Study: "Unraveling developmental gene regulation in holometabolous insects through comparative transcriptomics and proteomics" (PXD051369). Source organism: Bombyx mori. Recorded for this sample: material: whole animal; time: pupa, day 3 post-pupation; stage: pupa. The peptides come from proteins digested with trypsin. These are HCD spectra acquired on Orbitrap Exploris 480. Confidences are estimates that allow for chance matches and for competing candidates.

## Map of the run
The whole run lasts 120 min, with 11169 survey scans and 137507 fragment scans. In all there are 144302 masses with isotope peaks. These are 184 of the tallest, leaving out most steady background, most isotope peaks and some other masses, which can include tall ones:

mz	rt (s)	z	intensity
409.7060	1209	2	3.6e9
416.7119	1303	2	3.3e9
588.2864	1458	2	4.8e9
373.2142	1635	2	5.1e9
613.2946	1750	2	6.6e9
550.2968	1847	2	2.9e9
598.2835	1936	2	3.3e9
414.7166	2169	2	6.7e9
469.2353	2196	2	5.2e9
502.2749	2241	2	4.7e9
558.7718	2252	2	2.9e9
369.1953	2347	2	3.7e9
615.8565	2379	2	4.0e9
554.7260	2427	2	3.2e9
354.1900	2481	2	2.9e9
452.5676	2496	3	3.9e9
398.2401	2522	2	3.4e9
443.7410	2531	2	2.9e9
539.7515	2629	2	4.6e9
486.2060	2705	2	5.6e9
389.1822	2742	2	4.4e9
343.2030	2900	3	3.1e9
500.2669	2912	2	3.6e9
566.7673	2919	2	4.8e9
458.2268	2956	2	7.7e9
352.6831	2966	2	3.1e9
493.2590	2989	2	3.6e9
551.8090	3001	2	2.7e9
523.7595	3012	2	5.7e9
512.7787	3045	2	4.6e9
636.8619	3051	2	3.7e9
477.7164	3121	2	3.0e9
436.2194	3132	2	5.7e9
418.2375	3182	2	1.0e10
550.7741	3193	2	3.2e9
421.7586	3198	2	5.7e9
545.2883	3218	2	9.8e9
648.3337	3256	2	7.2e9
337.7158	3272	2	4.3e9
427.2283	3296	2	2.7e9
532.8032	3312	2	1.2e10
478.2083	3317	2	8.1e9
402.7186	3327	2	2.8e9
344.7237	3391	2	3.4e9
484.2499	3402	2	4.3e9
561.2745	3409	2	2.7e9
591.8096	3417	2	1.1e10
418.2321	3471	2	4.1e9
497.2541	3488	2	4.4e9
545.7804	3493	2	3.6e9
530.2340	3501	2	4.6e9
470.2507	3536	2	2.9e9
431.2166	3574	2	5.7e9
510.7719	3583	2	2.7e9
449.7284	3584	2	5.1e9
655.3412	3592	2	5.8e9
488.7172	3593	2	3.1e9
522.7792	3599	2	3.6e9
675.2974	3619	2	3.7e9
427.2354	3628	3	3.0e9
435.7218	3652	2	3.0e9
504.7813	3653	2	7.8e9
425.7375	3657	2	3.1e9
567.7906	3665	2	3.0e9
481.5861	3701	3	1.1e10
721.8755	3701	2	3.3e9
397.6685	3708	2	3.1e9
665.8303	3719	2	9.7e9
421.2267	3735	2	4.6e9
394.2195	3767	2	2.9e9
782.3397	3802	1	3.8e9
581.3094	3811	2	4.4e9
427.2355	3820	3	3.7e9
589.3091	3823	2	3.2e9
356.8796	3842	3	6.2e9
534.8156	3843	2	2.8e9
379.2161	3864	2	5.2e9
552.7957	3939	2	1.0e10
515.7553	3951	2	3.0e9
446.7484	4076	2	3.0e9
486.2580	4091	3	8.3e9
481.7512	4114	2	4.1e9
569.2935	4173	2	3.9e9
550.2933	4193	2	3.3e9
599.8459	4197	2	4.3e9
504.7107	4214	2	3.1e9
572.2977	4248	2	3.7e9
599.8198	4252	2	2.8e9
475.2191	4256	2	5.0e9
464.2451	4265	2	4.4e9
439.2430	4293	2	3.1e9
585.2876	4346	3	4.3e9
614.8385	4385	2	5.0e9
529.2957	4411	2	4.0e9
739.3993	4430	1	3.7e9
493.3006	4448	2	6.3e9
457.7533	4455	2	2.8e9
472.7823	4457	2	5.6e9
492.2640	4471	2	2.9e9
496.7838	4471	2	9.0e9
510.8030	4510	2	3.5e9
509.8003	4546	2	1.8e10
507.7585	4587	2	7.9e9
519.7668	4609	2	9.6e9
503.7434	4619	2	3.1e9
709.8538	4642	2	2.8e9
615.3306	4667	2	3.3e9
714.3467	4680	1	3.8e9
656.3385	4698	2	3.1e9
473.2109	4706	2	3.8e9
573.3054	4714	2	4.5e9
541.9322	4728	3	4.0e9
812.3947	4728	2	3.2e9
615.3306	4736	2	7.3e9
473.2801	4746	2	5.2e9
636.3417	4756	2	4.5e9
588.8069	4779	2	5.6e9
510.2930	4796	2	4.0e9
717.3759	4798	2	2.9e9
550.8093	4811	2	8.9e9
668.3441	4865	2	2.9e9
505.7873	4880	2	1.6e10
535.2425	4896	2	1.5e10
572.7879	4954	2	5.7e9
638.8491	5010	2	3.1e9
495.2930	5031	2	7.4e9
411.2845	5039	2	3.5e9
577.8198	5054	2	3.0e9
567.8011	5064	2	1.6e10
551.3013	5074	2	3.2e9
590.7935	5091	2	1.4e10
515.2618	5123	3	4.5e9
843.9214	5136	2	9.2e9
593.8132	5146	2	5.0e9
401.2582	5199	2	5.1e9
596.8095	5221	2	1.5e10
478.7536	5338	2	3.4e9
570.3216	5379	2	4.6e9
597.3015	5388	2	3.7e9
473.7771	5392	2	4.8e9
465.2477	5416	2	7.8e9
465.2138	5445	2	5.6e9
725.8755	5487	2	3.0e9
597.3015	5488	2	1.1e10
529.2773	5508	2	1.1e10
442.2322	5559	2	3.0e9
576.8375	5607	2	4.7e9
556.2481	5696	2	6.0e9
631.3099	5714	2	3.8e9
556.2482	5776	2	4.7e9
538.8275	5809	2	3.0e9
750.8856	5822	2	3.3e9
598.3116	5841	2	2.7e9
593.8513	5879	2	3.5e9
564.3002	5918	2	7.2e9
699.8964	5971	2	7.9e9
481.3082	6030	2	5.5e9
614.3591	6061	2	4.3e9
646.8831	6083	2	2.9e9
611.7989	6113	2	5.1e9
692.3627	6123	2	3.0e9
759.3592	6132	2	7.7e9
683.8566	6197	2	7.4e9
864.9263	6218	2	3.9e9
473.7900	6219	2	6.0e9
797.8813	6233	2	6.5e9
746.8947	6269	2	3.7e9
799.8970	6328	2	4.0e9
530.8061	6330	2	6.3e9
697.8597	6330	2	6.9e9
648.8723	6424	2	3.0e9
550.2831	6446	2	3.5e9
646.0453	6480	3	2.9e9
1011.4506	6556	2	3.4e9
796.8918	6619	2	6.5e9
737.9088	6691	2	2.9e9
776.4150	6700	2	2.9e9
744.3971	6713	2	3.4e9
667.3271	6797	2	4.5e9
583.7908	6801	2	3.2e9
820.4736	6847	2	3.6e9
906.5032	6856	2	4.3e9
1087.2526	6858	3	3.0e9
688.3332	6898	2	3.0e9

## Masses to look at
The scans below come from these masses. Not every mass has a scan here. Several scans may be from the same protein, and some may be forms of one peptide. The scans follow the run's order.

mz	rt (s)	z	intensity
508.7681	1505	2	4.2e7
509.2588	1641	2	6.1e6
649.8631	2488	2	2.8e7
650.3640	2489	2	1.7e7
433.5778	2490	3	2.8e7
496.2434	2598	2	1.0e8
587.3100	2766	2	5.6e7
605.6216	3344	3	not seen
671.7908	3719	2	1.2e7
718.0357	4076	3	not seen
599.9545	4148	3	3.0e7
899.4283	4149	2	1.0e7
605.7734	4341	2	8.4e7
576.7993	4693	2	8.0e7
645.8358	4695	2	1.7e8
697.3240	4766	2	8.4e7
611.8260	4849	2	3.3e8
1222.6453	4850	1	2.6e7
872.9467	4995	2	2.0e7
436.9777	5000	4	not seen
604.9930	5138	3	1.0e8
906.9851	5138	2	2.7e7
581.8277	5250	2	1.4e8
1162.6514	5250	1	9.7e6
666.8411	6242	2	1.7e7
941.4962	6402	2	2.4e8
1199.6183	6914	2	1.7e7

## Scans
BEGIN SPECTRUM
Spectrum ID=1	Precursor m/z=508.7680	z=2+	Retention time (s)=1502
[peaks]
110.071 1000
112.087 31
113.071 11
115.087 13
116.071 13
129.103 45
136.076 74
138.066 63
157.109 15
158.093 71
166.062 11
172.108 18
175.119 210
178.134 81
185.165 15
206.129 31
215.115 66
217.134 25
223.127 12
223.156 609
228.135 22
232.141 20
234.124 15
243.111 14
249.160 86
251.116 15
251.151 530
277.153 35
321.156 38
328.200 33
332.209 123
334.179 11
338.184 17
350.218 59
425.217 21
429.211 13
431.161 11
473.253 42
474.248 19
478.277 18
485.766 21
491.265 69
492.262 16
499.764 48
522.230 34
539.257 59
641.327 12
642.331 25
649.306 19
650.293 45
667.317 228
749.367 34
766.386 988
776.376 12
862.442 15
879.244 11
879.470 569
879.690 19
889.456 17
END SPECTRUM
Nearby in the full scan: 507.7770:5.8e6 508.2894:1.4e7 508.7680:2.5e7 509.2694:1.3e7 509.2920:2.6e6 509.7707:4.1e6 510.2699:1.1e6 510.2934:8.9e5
Match: HLVQNSYR
Reliability: 99%
What each peak is:
m/z 110.071: H immonium
m/z 112.087: R-NH3 immonium
m/z 136.076: Y immonium
m/z 157.109: y1-H2O
m/z 158.093: y1-NH3
m/z 175.119: y1
m/z 215.115: internal QN-CO
m/z 223.156: a2
m/z 228.135: internal VQ
m/z 243.111: internal QN
m/z 251.151: b2
m/z 321.156: y2-NH3
m/z 332.209: b3-H2O
m/z 338.184: y2
m/z 350.218: b3
m/z 425.217: y3
m/z 429.211: internal VQNS
m/z 478.277: b4
m/z 499.764: parent-H2O^2
m/z 522.230: y4-NH3
m/z 539.257: y4
m/z 649.306: y5-H2O
m/z 650.293: y5-NH3
m/z 667.317: y5
m/z 766.386: y6
m/z 862.442: y7-NH3
m/z 879.470: y7

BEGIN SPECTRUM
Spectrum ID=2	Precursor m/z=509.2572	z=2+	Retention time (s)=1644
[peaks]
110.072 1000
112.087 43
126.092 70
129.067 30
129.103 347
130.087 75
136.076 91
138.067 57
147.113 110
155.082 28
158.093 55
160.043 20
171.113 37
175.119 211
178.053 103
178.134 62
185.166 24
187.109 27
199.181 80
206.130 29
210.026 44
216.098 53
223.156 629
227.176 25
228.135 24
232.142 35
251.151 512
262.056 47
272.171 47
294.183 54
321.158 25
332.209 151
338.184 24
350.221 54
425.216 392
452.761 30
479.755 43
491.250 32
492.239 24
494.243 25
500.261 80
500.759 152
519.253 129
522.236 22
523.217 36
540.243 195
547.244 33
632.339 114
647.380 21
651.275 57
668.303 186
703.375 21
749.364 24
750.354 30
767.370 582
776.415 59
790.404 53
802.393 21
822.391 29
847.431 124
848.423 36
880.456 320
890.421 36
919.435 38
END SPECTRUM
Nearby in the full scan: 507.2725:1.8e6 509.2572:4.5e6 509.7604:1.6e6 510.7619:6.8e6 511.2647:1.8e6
Against scan 1, the neutral mass is about 0.98 Da heavier. Recurring here: that scan's b2, b3, y1, y2 and y3. Moved by the same mass: scan 1's y4 to 540.243, y5 to 668.303, y6 to 767.370, y7 to 880.456.
Match: HLVQN[Deamidated]SYR
Reliability: 99%
What each peak is:
m/z 110.072: H immonium
m/z 112.087: R-NH3 immonium
m/z 136.076: Y immonium
m/z 158.093: y1-NH3
m/z 175.119: y1
m/z 223.156: a2
m/z 228.135: internal VQ
m/z 251.151: b2
m/z 321.158: y2-NH3
m/z 332.209: b3-H2O
m/z 338.184: y2
m/z 350.221: b3
m/z 425.216: y3
m/z 500.261: parent-H2O^2
m/z 522.236: y4-H2O
m/z 523.217: y4-NH3
m/z 540.243: y4
m/z 651.275: y5-NH3
m/z 668.303: y5
m/z 749.364: y6-H2O
m/z 767.370: y6
m/z 880.456: y7

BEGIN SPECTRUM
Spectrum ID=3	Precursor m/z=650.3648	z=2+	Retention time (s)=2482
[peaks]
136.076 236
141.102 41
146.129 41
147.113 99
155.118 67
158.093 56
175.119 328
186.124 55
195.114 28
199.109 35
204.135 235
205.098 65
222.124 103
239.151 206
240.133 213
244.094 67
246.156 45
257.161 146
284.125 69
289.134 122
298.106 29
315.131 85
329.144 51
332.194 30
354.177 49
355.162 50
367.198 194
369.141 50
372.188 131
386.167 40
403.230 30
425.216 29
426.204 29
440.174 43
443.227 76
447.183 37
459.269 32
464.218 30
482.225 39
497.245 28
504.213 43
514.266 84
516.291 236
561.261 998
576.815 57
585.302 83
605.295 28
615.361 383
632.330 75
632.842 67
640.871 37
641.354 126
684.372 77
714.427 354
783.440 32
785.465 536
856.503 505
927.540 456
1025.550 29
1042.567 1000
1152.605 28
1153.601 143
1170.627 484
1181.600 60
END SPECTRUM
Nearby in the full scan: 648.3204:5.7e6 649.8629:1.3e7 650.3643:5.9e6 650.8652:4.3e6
Match: KQDAAAVVGNVAR selected as M+1
Reliability: 99%
What each peak is:
m/z 158.093: y1-NH3
m/z 175.119: y1
m/z 239.151: b2-H2O
m/z 240.133: b2-NH3
m/z 244.094: internal QD
m/z 246.156: y2
m/z 257.161: b2
m/z 315.131: internal QDA
m/z 329.144: internal DAAA
m/z 354.177: b3-H2O
m/z 355.162: b3-NH3
m/z 372.188: b3
m/z 386.167: internal QDAA
m/z 425.216: b4-H2O
m/z 426.204: b4-NH3
m/z 443.227: b4
m/z 459.269: y4
m/z 514.266: b5
m/z 516.291: y5
m/z 576.815: y12-H2O^2
m/z 585.302: b6
m/z 615.361: y6
m/z 641.354: parent-NH3^2
m/z 684.372: b7
m/z 714.427: y7
m/z 783.440: b8
m/z 785.465: y8
m/z 856.503: y9
m/z 927.540: y10
m/z 1025.550: y11-NH3
m/z 1042.567: y11
m/z 1152.605: y12-H2O
m/z 1153.601: y12-NH3
m/z 1170.627: y12

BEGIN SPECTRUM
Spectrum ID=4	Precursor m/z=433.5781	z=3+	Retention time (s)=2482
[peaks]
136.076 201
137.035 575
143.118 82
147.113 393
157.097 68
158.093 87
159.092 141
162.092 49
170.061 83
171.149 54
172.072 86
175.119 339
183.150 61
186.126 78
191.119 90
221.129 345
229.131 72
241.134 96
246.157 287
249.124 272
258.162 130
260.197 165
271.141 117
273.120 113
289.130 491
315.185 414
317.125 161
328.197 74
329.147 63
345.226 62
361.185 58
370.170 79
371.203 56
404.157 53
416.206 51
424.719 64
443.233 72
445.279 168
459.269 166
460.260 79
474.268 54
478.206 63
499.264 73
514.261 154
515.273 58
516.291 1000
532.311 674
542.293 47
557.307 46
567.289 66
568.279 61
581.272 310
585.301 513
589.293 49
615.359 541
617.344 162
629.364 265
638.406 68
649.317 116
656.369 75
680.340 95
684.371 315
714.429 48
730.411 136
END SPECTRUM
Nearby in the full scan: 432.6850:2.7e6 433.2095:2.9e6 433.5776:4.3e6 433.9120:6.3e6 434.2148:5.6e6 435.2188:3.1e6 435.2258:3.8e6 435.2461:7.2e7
Match: KQDAAAVVGNVAR
Reliability: 99%
What each peak is:
m/z 158.093: y1-NH3
m/z 175.119: y1
m/z 229.131: y2-NH3
m/z 246.157: y2
m/z 249.124: b5-NH3^2
m/z 271.141: internal VGN
m/z 328.197: y3-NH3
m/z 329.147: internal DAAA
m/z 345.226: y3
m/z 459.269: y4
m/z 499.264: y5-NH3
m/z 514.261: b5
m/z 516.291: y5
m/z 557.307: a6
m/z 567.289: b6-H2O
m/z 568.279: b6-NH3
m/z 585.301: b6
m/z 615.359: y6
m/z 684.371: b7
m/z 714.429: y7

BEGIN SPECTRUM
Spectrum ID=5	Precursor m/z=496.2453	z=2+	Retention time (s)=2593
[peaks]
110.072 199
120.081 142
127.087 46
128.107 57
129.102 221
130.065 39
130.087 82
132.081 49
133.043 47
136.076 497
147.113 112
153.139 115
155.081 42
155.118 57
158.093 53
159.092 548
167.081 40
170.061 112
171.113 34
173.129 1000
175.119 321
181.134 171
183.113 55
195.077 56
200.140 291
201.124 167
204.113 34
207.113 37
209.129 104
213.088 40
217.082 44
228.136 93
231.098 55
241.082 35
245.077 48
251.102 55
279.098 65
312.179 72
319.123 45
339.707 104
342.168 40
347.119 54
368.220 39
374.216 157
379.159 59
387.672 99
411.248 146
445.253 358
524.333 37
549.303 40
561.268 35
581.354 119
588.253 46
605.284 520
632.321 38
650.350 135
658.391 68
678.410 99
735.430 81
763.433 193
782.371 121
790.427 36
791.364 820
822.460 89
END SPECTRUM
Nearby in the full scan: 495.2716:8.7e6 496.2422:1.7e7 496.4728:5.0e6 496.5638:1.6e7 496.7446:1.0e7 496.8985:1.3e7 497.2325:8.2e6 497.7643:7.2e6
Match: TVWC[Carbamidomethyl]AGAAR
Reliability: 99%
What each peak is:
m/z 133.043: C(cam) immonium
m/z 158.093: y1-NH3
m/z 159.092: W immonium
m/z 173.129: a2
m/z 175.119: y1
m/z 183.113: b2-H2O
m/z 201.124: b2
m/z 319.123: internal WC[Carbamidomethyl]-CO
m/z 347.119: internal WC[Carbamidomethyl]
m/z 374.216: y4
m/z 387.672: y7-NH3^2
m/z 445.253: y5
m/z 588.253: y6-NH3
m/z 605.284: y6
m/z 791.364: y7
Likely interfering peptide: EEYDESGPGIVHR, charge 3, m/z 496.56; its peaks: y2 312.179, y3 411.248, y4 524.333, y5 581.354, y6 678.410, y7 735.430, y8 822.460

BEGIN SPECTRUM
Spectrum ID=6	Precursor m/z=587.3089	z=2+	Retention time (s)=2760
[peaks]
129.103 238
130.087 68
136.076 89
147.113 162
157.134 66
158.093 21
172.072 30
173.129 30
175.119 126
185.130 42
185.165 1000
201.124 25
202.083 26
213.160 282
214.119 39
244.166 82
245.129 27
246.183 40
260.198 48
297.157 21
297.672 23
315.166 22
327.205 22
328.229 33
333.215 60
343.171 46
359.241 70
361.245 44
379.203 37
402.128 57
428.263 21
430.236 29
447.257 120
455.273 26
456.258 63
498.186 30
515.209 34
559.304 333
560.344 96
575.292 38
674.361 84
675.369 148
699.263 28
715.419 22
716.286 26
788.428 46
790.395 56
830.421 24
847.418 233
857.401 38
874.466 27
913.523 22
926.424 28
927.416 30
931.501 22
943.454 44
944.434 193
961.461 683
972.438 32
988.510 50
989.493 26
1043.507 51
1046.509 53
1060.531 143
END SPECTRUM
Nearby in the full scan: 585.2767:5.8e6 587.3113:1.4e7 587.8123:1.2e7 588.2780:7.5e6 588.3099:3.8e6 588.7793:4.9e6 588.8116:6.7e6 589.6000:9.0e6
Match: IVNGDDLNSVK
Reliability: 99%
What each peak is:
m/z 129.103: y1-H2O
m/z 130.087: y1-NH3
m/z 147.113: y1
m/z 172.072: internal NG
m/z 185.165: a2
m/z 202.083: internal NS
m/z 213.160: b2
m/z 214.119: internal VN
m/z 246.183: y2
m/z 297.157: internal LNS-H2O
m/z 315.166: internal LNS
m/z 327.205: b3
m/z 333.215: y3
m/z 402.128: internal NGDD
m/z 447.257: y4
m/z 560.344: y5
m/z 675.369: y6
m/z 790.395: y7
m/z 847.418: y8
m/z 943.454: y9-H2O
m/z 944.434: y9-NH3
m/z 961.461: y9
m/z 1043.507: y10-NH3
m/z 1060.531: y10

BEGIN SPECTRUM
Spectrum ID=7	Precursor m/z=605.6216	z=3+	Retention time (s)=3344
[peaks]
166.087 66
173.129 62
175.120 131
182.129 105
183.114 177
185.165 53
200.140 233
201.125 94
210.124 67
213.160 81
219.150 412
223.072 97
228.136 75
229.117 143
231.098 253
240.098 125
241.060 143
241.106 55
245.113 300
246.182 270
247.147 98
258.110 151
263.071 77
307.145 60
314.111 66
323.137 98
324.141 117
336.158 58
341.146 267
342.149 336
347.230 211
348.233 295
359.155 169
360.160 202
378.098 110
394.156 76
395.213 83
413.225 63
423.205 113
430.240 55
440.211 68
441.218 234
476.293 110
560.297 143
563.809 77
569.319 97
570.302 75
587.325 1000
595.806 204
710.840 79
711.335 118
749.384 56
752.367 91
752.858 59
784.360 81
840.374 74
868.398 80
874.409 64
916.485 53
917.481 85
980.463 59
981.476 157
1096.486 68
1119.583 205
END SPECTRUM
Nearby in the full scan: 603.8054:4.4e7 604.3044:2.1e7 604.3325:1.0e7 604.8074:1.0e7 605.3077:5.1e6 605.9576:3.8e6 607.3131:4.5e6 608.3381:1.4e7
Match: FVM[Oxidation]DDAPNYDRVEVK selected as M+1
Reliability: 80%
What each peak is:
m/z 219.150: a2
m/z 246.182: y2
m/z 247.147: b2
m/z 560.297: y9^2
m/z 710.840: y12^2
m/z 784.360: y13^2
m/z 1119.583: y9

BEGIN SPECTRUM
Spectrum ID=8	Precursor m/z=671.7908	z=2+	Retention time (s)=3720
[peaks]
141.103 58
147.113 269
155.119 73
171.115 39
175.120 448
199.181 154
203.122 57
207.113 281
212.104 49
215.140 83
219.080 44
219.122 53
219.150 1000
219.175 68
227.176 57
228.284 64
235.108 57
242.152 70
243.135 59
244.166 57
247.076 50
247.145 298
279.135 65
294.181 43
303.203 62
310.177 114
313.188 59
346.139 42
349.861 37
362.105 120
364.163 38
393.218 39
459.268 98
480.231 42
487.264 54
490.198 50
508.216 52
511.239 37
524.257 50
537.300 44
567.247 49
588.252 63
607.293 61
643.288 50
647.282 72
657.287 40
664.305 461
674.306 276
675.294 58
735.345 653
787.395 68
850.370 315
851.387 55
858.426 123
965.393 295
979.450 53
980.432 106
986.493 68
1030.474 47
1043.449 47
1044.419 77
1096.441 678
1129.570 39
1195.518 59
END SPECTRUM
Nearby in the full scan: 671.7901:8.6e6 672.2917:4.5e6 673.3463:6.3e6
Match: FVMDDAPNYDR
Reliability: 99%
What each peak is:
m/z 175.120: y1
m/z 212.104: internal PN
m/z 219.080: internal MD-CO
m/z 219.150: a2
m/z 247.076: internal MD
m/z 247.145: b2
m/z 362.105: internal MDD
m/z 490.198: internal PNYD
m/z 567.247: y4
m/z 647.282: y5-NH3
m/z 664.305: y5
m/z 735.345: y6
m/z 850.370: y7
m/z 965.393: y8
m/z 1096.441: y9
m/z 1195.518: y10

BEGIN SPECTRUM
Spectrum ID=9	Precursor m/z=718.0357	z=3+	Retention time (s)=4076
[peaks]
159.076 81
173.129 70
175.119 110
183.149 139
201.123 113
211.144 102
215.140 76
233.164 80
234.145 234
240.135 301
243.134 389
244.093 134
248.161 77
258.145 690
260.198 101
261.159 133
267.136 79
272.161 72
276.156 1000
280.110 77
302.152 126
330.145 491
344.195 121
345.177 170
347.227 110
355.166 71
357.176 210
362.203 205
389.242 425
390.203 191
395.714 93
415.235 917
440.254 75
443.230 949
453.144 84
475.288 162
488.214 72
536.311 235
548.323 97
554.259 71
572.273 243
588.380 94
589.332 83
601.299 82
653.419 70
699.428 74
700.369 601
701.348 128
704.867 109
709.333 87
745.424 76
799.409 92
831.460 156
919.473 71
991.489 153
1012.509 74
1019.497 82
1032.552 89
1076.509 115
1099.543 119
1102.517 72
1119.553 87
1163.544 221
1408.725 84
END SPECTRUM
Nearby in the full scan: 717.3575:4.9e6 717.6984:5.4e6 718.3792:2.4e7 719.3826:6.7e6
Match: LPLSHLNQEQC[Carbamidomethyl]NELIQSK selected as M+1
Reliability: 99%
What each peak is:
m/z 183.149: a2
m/z 211.144: b2
m/z 234.145: y2
m/z 344.195: y3-H2O
m/z 345.177: y3-NH3
m/z 362.203: y3
m/z 475.288: y4
m/z 548.323: b5
m/z 588.380: y5
m/z 709.333: b12-NH3^2
m/z 831.460: y7
m/z 991.489: y8
m/z 1019.497: y17^2
m/z 1032.552: b9
m/z 1102.517: y9-NH3
m/z 1119.553: y9

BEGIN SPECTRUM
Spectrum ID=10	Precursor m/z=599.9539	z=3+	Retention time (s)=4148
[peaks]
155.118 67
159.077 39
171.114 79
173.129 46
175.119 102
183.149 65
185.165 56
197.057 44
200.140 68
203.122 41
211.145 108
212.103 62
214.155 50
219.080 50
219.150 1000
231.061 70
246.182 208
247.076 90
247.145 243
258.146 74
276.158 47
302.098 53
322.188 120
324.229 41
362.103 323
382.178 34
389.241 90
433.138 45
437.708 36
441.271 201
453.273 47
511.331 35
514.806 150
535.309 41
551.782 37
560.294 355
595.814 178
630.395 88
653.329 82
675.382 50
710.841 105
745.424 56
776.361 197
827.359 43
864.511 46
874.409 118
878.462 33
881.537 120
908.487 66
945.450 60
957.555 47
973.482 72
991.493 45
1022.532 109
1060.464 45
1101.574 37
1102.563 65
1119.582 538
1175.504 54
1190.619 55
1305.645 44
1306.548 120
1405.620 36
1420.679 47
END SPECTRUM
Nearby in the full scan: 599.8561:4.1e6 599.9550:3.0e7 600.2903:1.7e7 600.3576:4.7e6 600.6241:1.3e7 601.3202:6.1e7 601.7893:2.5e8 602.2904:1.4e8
Compared with scan 8, this peptide measures about 455.27 Da heavier. Shared peaks include that scan's b2. Shifted by that mass: that scan's y1 to 630.395 (y5 here), y4 to 1022.532 (y8 here), y5 to 1119.582 (y9 here), y6 to 1190.619 (y10 here), y7 to 1305.645 (y11 here).
Match: FVMDDAPNYDRVEVK
Reliability: 99%
What each peak is:
m/z 212.103: internal PN
m/z 219.080: internal MD-CO
m/z 219.150: a2
m/z 231.061: internal DD
m/z 246.182: y2
m/z 247.076: internal MD
m/z 247.145: b2
m/z 302.098: internal DDA
m/z 362.103: internal MDD
m/z 433.138: internal MDDA
m/z 551.782: y9-NH3^2
m/z 560.294: y9^2
m/z 595.814: y10^2
m/z 630.395: y5
m/z 653.329: y11^2
m/z 710.841: y12^2
m/z 745.424: y6
m/z 776.361: y13^2
m/z 908.487: y7
m/z 1022.532: y8
m/z 1101.574: y9-H2O
m/z 1102.563: y9-NH3
m/z 1119.582: y9
m/z 1190.619: y10
m/z 1305.645: y11
m/z 1306.548: b11-H2O
m/z 1405.620: b12-H2O
m/z 1420.679: y12

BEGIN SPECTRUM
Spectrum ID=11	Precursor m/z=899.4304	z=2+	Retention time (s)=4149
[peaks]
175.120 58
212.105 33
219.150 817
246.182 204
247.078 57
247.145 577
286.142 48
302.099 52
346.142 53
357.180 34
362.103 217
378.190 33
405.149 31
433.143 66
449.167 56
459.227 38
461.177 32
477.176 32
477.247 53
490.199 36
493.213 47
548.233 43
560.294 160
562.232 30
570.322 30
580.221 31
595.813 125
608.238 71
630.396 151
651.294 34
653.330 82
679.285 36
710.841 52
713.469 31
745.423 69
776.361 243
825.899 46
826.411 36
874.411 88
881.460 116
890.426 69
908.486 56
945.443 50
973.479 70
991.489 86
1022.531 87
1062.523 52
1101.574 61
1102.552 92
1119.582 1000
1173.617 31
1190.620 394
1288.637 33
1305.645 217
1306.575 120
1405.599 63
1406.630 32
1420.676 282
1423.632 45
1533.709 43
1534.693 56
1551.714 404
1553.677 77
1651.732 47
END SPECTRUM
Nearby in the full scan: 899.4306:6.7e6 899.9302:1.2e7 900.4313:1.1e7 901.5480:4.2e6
The same neutral mass as scan 10, in a different charge state and at about the same time. The peaks in common include scan 10's y9^2, y10, y10^2, y11, y11^2, y12, y12^2 and y13^2.
Match: FVMDDAPNYDRVEVK
Reliability: 99%
What each peak is:
m/z 212.105: internal PN
m/z 219.150: a2
m/z 246.182: y2
m/z 247.078: internal MD
m/z 247.145: b2
m/z 302.099: internal DDA
m/z 346.142: internal VMD
m/z 362.103: internal MDD
m/z 378.190: b3
m/z 433.143: internal MDDA
m/z 493.213: b4
m/z 560.294: y9^2
m/z 595.813: y10^2
m/z 608.238: b5
m/z 630.396: y5
m/z 653.330: y11^2
m/z 710.841: y12^2
m/z 745.423: y6
m/z 776.361: y13^2
m/z 825.899: y14^2
m/z 890.426: parent-H2O^2
m/z 908.486: y7
m/z 1022.531: y8
m/z 1101.574: y9-H2O
m/z 1102.552: y9-NH3
m/z 1119.582: y9
m/z 1190.620: y10
m/z 1305.645: y11
m/z 1420.676: y12
m/z 1423.632: b12
m/z 1533.709: y13-H2O
m/z 1551.714: y13
m/z 1651.732: b14

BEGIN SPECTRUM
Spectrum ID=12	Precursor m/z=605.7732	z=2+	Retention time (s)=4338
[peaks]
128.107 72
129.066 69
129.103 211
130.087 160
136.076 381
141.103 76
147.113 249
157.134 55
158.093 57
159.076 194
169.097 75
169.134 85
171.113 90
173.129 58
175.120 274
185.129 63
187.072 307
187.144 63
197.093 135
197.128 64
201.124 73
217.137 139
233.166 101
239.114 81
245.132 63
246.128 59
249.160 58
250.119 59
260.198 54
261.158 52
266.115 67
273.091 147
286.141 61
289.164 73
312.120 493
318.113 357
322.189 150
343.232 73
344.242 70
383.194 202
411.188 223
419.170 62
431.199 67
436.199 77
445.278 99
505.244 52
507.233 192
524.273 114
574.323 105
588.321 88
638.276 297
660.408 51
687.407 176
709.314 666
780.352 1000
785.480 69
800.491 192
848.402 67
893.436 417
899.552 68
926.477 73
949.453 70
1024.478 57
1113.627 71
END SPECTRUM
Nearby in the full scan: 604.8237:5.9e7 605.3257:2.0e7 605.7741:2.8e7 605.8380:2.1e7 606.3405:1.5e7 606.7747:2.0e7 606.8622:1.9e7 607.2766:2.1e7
Match: DAMLAAMAC[Carbamidomethyl]TR
Reliability: 99%
What each peak is:
m/z 157.134: internal LA-CO
m/z 158.093: y1-NH3
m/z 159.076: a2
m/z 175.120: y1
m/z 185.129: internal LA
m/z 187.072: b2
m/z 217.137: internal ML-CO
m/z 245.132: internal ML
m/z 318.113: b3
m/z 419.170: y3-NH3
m/z 431.199: b4
m/z 436.199: y3
m/z 507.233: y4
m/z 638.276: y5
m/z 709.314: y6
m/z 780.352: y7
m/z 893.436: y8
m/z 1024.478: y9

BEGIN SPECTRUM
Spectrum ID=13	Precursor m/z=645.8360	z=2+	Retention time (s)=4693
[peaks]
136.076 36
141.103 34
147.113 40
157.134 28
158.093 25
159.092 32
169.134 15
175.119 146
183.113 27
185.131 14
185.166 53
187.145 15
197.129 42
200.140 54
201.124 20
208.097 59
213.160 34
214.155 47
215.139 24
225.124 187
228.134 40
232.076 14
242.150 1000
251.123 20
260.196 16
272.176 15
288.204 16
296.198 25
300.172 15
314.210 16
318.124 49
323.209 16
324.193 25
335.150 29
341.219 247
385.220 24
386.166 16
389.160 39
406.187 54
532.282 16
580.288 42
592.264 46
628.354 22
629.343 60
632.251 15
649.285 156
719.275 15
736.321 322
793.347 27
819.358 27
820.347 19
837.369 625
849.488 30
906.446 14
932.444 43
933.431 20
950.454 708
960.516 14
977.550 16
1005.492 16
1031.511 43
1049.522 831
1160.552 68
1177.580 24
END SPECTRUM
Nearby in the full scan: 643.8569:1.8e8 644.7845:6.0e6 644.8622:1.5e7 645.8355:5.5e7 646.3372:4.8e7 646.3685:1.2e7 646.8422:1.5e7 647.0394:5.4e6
Match: LQVLTSGWAC[Carbamidomethyl]R
Reliability: 99%
What each peak is:
m/z 158.093: y1-NH3
m/z 159.092: W immonium
m/z 175.119: y1
m/z 185.166: internal VL-CO
m/z 187.145: internal LT-CO
m/z 197.129: internal LT-H2O
m/z 200.140: internal QV-CO
m/z 213.160: internal VL
m/z 214.155: a2
m/z 215.139: internal LT
m/z 225.124: b2-NH3
m/z 228.134: internal QV
m/z 232.076: internal AC[Carbamidomethyl]
m/z 242.150: b2
m/z 296.198: internal VLT-H2O
m/z 314.210: internal VLT
m/z 318.124: y2-NH3
m/z 323.209: b3-H2O
m/z 324.193: b3-NH3
m/z 335.150: y2
m/z 341.219: b3
m/z 389.160: y3-NH3
m/z 406.187: y3
m/z 580.288: y10-H2O^2
m/z 592.264: y4
m/z 649.285: y5
m/z 736.321: y6
m/z 819.358: y7-H2O
m/z 820.347: y7-NH3
m/z 837.369: y7
m/z 932.444: y8-H2O
m/z 933.431: y8-NH3
m/z 950.454: y8
m/z 1031.511: y9-H2O
m/z 1049.522: y9
m/z 1160.552: y10-NH3
m/z 1177.580: y10

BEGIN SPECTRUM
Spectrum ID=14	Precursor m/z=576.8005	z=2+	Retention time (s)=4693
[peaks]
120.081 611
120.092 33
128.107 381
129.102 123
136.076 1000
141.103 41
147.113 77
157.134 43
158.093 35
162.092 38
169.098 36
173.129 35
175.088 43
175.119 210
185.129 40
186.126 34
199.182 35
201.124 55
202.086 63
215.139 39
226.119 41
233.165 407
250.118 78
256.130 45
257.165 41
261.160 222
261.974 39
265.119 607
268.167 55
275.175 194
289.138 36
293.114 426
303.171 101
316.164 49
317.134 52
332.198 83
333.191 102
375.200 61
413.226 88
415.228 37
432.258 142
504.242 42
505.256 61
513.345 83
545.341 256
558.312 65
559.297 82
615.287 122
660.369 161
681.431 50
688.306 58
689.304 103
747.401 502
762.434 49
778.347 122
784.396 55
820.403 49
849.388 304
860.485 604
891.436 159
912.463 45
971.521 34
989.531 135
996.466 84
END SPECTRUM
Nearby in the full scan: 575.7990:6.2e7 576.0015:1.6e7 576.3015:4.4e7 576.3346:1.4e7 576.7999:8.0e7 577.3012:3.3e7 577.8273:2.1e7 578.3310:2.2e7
Match: YELSDIVSAR
Reliability: 99%
What each peak is:
m/z 136.076: Y immonium
m/z 158.093: y1-NH3
m/z 173.129: internal LS-CO
m/z 175.119: y1
m/z 201.124: internal LS
m/z 265.119: a2
m/z 293.114: b2
m/z 316.164: y3-NH3
m/z 333.191: y3
m/z 415.228: y4-NH3
m/z 432.258: y4
m/z 545.341: y5
m/z 660.369: y6
m/z 747.401: y7
m/z 820.403: b7
m/z 860.485: y8
m/z 971.521: y9-H2O
m/z 989.531: y9

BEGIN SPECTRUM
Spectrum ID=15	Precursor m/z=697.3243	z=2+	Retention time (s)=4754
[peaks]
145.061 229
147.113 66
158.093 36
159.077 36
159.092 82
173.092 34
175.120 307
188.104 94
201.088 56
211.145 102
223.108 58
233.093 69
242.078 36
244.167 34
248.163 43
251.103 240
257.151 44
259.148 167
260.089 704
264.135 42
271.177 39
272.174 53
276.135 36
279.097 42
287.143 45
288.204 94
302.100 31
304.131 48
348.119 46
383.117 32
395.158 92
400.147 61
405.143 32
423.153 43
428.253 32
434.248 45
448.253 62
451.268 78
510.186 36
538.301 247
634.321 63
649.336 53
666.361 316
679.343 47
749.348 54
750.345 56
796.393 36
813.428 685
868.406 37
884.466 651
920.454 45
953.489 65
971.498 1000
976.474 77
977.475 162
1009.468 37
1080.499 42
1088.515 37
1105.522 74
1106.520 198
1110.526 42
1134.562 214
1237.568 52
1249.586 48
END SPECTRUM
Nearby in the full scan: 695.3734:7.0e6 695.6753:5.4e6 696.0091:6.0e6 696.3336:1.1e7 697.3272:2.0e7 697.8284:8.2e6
Match: SGDYSAFQSYIR
Reliability: 99%
What each peak is:
m/z 145.061: b2
m/z 158.093: y1-NH3
m/z 159.077: internal SA
m/z 175.120: y1
m/z 223.108: internal YS-CO
m/z 233.093: internal YS-H2O
m/z 242.078: b3-H2O
m/z 251.103: internal YS
m/z 260.089: b3
m/z 271.177: y2-NH3
m/z 276.135: internal FQ
m/z 279.097: internal DY
m/z 288.204: y2
m/z 395.158: a4
m/z 405.143: b4-H2O
m/z 423.153: b4
m/z 451.268: y3
m/z 510.186: b5
m/z 538.301: y4
m/z 649.336: y5-NH3
m/z 666.361: y5
m/z 813.428: y6
m/z 884.466: y7
m/z 953.489: y8-H2O
m/z 971.498: y8
m/z 1134.562: y9
m/z 1249.586: y10

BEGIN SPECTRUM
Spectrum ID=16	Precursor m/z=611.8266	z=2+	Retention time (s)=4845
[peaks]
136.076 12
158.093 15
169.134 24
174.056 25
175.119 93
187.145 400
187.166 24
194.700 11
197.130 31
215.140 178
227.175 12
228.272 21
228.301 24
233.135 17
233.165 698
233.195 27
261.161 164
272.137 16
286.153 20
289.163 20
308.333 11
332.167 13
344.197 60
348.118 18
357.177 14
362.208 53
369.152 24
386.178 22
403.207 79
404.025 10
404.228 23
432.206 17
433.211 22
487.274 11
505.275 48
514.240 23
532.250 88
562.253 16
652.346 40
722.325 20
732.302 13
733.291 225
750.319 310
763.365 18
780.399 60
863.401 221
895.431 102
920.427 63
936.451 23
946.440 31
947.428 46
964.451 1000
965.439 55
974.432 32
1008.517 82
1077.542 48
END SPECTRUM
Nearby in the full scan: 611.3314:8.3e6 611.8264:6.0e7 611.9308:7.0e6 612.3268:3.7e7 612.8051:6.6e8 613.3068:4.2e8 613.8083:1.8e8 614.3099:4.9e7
Match: TLLDQFTTQR
Reliability: 99%
What each peak is:
m/z 158.093: y1-NH3
m/z 175.119: y1
m/z 187.145: a2
m/z 197.130: b2-H2O
m/z 215.140: b2
m/z 286.153: y2-NH3
m/z 357.177: internal LDQ
m/z 404.228: y3
m/z 505.275: y4
m/z 652.346: y5
m/z 780.399: y6
m/z 895.431: y7
m/z 1008.517: y8

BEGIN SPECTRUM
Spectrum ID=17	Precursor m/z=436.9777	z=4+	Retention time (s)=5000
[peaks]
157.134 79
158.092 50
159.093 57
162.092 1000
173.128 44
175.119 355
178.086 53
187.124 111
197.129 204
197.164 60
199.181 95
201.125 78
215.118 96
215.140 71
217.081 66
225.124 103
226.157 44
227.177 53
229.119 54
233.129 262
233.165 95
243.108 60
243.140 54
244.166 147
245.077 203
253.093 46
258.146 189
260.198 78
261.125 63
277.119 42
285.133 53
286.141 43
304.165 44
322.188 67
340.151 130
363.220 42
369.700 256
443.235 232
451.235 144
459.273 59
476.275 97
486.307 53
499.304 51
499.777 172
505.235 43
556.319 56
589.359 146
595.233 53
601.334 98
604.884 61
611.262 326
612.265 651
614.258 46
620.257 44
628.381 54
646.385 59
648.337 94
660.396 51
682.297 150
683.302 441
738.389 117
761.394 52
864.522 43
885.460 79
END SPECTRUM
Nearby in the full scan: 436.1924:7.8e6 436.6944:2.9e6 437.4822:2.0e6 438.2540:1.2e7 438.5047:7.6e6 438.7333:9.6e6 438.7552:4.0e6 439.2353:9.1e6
Match: ELDEFLIFHDKNPK
Reliability: 99%
What each peak is:
m/z 215.140: a2
m/z 225.124: b2-H2O
m/z 226.157: y2-H2O
m/z 244.166: y2
m/z 340.151: b3-H2O
m/z 369.700: y6^2
m/z 443.235: y7^2
m/z 486.307: y4
m/z 499.777: y8^2
m/z 556.319: y9^2
m/z 601.334: y5
m/z 738.389: y6
m/z 885.460: y7

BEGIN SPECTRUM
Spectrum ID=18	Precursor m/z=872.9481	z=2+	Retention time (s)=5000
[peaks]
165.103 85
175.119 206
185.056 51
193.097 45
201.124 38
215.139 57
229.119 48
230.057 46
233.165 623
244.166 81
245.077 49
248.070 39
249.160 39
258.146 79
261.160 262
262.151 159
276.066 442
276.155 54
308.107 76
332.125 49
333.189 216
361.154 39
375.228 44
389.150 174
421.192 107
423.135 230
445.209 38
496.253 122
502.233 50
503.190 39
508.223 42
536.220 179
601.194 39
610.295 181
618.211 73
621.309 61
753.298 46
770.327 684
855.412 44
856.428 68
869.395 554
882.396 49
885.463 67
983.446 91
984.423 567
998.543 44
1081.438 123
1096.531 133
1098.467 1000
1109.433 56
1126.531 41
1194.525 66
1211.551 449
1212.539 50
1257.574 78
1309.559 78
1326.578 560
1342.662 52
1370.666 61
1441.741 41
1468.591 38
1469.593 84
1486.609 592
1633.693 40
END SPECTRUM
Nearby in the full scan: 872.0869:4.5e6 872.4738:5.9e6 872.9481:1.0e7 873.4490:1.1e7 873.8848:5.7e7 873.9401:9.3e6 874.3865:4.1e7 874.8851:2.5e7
Match: ELDEFLIFHDKNPK
Reliability: 55%
What each peak is:
m/z 215.139: a2
m/z 244.166: y2
m/z 885.463: y7
m/z 998.543: y8
m/z 1370.666: b11-NH3

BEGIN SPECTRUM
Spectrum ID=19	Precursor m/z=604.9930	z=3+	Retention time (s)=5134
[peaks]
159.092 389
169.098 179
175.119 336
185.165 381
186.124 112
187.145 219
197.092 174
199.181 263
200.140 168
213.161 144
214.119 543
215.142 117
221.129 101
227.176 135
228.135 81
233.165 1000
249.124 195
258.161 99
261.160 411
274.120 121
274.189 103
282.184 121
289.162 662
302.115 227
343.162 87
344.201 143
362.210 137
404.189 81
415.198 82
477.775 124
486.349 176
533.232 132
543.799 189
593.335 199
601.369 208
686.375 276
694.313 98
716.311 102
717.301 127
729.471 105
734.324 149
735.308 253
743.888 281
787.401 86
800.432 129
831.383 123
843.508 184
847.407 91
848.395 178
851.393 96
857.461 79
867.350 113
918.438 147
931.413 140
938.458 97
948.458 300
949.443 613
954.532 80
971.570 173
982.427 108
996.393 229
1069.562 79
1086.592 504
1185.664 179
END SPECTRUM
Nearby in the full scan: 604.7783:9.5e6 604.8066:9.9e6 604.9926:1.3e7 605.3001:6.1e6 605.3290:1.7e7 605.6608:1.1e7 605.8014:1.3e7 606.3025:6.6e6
Match: VNIDWVDQNKDLVVR
Reliability: 99%
What each peak is:
m/z 159.092: W immonium
m/z 175.119: y1
m/z 186.124: a2
m/z 197.092: b2-NH3
m/z 214.119: b2
m/z 274.189: y2
m/z 343.162: internal NID
m/z 415.198: internal IDW
m/z 477.775: y8-NH3^2
m/z 543.799: y9^2
m/z 593.335: y10^2
m/z 601.369: y5
m/z 686.375: y11^2
m/z 729.471: y6
m/z 743.888: y12^2
m/z 800.432: y13^2
m/z 843.508: y7
m/z 857.461: y14^2
m/z 954.532: y8-NH3
m/z 971.570: y8
m/z 1069.562: y9-NH3
m/z 1086.592: y9
m/z 1185.664: y10

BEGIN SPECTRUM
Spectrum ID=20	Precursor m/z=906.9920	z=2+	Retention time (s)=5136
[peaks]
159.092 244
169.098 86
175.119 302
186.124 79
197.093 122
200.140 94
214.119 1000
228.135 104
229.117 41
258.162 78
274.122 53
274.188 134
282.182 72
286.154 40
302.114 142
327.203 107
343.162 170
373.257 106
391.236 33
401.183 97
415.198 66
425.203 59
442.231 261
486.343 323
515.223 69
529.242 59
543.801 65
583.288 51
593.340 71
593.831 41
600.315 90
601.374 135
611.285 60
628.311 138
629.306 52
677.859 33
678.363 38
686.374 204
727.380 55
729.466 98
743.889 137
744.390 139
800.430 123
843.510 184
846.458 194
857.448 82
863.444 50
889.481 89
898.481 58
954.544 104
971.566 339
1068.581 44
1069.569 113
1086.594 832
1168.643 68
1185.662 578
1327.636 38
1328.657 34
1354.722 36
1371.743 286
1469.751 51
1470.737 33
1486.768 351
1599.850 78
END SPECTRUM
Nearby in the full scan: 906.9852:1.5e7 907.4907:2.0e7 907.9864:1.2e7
The same neutral mass as scan 19, at another charge and at about the same time. The peaks in common include that scan's y9, y9^2, y10, y10^2, y11^2, y12^2, y13^2 and y14^2.
Match: VNIDWVDQNKDLVVR
Reliability: 90%
What each peak is:
m/z 159.092: W immonium
m/z 175.119: y1
m/z 186.124: a2
m/z 197.093: b2-NH3
m/z 200.140: internal NI-CO
m/z 214.119: b2
m/z 228.135: internal NI
m/z 229.117: internal ID
m/z 258.162: internal WV-CO
m/z 274.122: internal DW-CO
m/z 274.188: y2
m/z 286.154: internal WV
m/z 302.114: internal DW
m/z 327.203: b3
m/z 343.162: internal NID
m/z 373.257: y3
m/z 401.183: internal DWV
m/z 415.198: internal IDW
m/z 425.203: b4-NH3
m/z 442.231: b4
m/z 486.343: y4
m/z 529.242: internal NIDW
m/z 543.801: y9^2
m/z 593.340: y10^2
m/z 600.315: a5
m/z 601.374: y5
m/z 611.285: b5-NH3
m/z 628.311: b5
m/z 677.859: y11-NH3^2
m/z 678.363: y11-NH3^2 13C
m/z 686.374: y11^2
m/z 727.380: b6
m/z 729.466: y6
m/z 743.889: y12^2
m/z 744.390: y12^2 13C
m/z 800.430: y13^2
m/z 843.510: y7
m/z 857.448: y14^2
m/z 898.481: parent-NH3^2
m/z 954.544: y8-NH3
m/z 971.566: y8
m/z 1068.581: y9-H2O
m/z 1069.569: y9-NH3
m/z 1086.594: y9
m/z 1168.643: y10-NH3
m/z 1185.662: y10
m/z 1327.636: b11
m/z 1354.722: y11-NH3
m/z 1371.743: y11
m/z 1469.751: y12-NH3
m/z 1486.768: y12
m/z 1599.850: y13

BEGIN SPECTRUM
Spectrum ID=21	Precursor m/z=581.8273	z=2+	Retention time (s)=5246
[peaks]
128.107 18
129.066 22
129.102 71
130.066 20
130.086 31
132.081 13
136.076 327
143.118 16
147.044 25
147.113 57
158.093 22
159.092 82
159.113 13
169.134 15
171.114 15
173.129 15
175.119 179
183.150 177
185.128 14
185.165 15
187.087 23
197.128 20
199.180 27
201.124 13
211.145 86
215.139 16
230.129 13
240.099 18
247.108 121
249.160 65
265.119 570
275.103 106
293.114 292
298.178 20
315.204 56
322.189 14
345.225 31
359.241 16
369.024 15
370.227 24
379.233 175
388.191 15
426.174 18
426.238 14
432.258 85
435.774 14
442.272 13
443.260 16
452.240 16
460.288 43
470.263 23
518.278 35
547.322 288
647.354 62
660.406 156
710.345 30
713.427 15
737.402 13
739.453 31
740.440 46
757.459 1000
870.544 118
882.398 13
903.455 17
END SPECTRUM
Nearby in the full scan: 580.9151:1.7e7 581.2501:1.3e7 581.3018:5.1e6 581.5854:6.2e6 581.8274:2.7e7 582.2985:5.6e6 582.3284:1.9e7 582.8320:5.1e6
Match: EYLPLSTALR
Reliability: 99%
What each peak is:
m/z 136.076: Y immonium
m/z 158.093: y1-NH3
m/z 173.129: internal LS-CO
m/z 175.119: y1
m/z 183.150: internal LP-CO
m/z 185.128: internal AL
m/z 201.124: internal LS
m/z 211.145: internal LP
m/z 265.119: a2
m/z 275.103: b2-H2O
m/z 293.114: b2
m/z 298.178: internal PLS
m/z 359.241: y3
m/z 370.227: y7-H2O^2
m/z 379.233: y7^2
m/z 388.191: b3-H2O
m/z 435.774: y8^2
m/z 443.260: y4-NH3
m/z 460.288: y4
m/z 470.263: internal PLSTA
m/z 547.322: y5
m/z 660.406: y6
m/z 739.453: y7-H2O
m/z 757.459: y7
m/z 870.544: y8

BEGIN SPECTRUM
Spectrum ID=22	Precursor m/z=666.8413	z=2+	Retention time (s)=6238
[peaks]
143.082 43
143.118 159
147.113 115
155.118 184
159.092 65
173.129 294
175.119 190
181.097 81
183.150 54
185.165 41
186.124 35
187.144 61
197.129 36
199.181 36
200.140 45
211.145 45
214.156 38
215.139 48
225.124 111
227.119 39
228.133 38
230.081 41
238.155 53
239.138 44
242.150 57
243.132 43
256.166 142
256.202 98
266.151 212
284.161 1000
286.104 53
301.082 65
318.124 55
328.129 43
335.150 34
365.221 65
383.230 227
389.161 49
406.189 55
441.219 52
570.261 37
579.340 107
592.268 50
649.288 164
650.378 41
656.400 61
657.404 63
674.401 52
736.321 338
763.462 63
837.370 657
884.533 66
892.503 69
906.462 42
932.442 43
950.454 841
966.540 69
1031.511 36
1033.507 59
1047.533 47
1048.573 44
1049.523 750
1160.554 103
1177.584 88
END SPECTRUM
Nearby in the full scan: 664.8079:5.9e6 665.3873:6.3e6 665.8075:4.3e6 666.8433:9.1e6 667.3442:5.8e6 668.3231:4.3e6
Against scan 13, this peptide measures about 42.01 Da heavier. Shared peaks include scan 13's y3, y4, y5, y6, y7, y8, y9 and y10. Moved by the same mass: scan 13's b2 to 284.161, b3 to 383.230.
Match: [Acetyl]-LQVLTSGWAC[Carbamidomethyl]R
Reliability: 80%
What each peak is:
m/z 159.092: W immonium
m/z 175.119: y1
m/z 187.144: internal LT-CO
m/z 197.129: internal LT-H2O
m/z 200.140: internal QV-CO
m/z 215.139: internal LT
m/z 228.133: internal QV
m/z 256.166: a2
m/z 266.151: b2-H2O
m/z 284.161: b2
m/z 318.124: y2-NH3
m/z 335.150: y2
m/z 365.221: b3-H2O
m/z 383.230: b3
m/z 389.161: y3-NH3
m/z 406.189: y3
m/z 592.268: y4
m/z 649.288: y5
m/z 736.321: y6
m/z 837.370: y7
m/z 932.442: y8-H2O
m/z 950.454: y8
m/z 1031.511: y9-H2O
m/z 1049.523: y9
m/z 1160.554: y10-NH3
m/z 1177.584: y10

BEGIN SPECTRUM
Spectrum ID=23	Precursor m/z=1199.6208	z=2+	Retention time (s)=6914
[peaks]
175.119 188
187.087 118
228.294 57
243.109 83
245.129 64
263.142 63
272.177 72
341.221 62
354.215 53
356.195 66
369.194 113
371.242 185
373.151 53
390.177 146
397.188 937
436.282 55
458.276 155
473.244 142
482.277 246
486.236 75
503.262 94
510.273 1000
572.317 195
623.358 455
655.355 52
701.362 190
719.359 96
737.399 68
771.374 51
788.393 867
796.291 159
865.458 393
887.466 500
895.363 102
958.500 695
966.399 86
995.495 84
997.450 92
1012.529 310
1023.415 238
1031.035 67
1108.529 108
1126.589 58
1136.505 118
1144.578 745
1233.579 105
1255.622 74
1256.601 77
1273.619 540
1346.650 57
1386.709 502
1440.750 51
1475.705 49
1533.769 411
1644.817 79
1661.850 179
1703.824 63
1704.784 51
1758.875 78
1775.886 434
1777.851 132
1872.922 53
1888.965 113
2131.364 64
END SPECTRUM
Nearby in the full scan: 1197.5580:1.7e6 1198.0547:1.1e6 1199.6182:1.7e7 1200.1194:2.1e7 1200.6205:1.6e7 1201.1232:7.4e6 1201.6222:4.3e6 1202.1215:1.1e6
Match: [Gln->pyro-Glu]-QVWLLNQFLEWAVSENSPVR
Reliability: 99%
What each peak is:
m/z 175.119: y1
m/z 243.109: internal NQ
m/z 341.221: internal LLN
m/z 354.215: y3-NH3
m/z 356.195: internal LNQ
m/z 369.194: a3
m/z 371.242: y3
m/z 390.177: internal NQF
m/z 397.188: b3
m/z 458.276: y4
m/z 482.277: a4
m/z 486.236: internal EWAV
m/z 503.262: internal LNQF
m/z 510.273: b4
m/z 572.317: y5
m/z 623.358: b5
m/z 701.362: y6
m/z 737.399: b6
m/z 771.374: y7-NH3
m/z 788.393: y7
m/z 865.458: b7
m/z 887.466: y8
m/z 958.500: y9
m/z 995.495: b8-NH3
m/z 1012.529: b8
m/z 1144.578: y10
m/z 1255.622: y11-H2O
m/z 1256.601: y11-NH3
m/z 1273.619: y11
m/z 1386.709: y12
m/z 1440.750: b11
m/z 1533.769: y13
m/z 1644.817: y14-NH3
m/z 1661.850: y14
m/z 1775.886: y15
m/z 1888.965: y16

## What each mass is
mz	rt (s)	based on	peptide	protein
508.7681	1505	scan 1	HLVQNSYR	Aminopeptidase (I3VR83)
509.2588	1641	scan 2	HLVQN[Deamidated]SYR	Aminopeptidase (I3VR83)
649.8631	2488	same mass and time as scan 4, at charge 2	KQDAAAVVGNVAR	Aminopeptidase (I3VR83)
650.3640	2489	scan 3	KQDAAAVVGNVAR selected as M+1	Aminopeptidase (I3VR83)
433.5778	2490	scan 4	KQDAAAVVGNVAR	Aminopeptidase (I3VR83)
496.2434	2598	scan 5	TVWC[Carbamidomethyl]AGAAR	Aminopeptidase (I3VR83)
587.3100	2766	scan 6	IVNGDDLNSVK	Aminopeptidase (I3VR83)
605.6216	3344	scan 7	FVM[Oxidation]DDAPNYDRVEVK selected as M+1 (uncertain)	Selenoprotein M (A0A8R2G9G1), if the peptide is right
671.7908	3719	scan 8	FVMDDAPNYDR	Selenoprotein M (A0A8R2G9G1)
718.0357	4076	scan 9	LPLSHLNQEQC[Carbamidomethyl]NELIQSK selected as M+1	Selenoprotein M (A0A8R2G9G1)
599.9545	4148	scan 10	FVMDDAPNYDRVEVK	Selenoprotein M (A0A8R2G9G1)
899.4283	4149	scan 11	FVMDDAPNYDRVEVK	Selenoprotein M (A0A8R2G9G1)
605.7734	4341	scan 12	DAMLAAMAC[Carbamidomethyl]TR	Aminopeptidase (I3VR83)
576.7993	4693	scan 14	YELSDIVSAR	Selenoprotein M (A0A8R2G9G1)
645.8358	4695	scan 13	LQVLTSGWAC[Carbamidomethyl]R	Aminopeptidase (I3VR83)
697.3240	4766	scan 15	SGDYSAFQSYIR	Aminopeptidase (I3VR83)
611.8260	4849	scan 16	TLLDQFTTQR	Aminopeptidase (I3VR83)
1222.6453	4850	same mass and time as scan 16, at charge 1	TLLDQFTTQR	Aminopeptidase (I3VR83)
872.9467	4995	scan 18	ELDEFLIFHDKNPK (uncertain)	Aminopeptidase (I3VR83), if the peptide is right
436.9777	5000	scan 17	ELDEFLIFHDKNPK	Aminopeptidase (I3VR83)
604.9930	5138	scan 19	VNIDWVDQNKDLVVR	Aminopeptidase (I3VR83)
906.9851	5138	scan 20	VNIDWVDQNKDLVVR	Aminopeptidase (I3VR83)
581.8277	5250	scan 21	EYLPLSTALR	Aminopeptidase (I3VR83)
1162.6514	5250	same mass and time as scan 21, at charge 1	EYLPLSTALR	Aminopeptidase (I3VR83)
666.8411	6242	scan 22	[Acetyl]-LQVLTSGWAC[Carbamidomethyl]R (uncertain)	Aminopeptidase (I3VR83), if the peptide is right
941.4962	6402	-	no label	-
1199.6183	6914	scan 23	[Gln->pyro-Glu]-QVWLLNQFLEWAVSENSPVR	Aminopeptidase (I3VR83)

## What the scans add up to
- Scans 1, 2, 3, 4, 5, 6, 12, 13, 15, 16, 17, 19, 20, 21 and 23: 12 peptides of Aminopeptidase (101745887, I3VR83). These scans cover residues 650-659, 671-690, 700-721, 757-765, 788-831, 867-890 and 908-922 of its 936 residues. Scans 18 and 22 may belong here too.
- Scans 8, 9, 10, 11 and 14: 4 peptides of Selenoprotein M (A0A8R2G9G1). These scans cover residues 21-30, 48-62 and 84-101 of its 111 residues. Scan 7 may belong here too.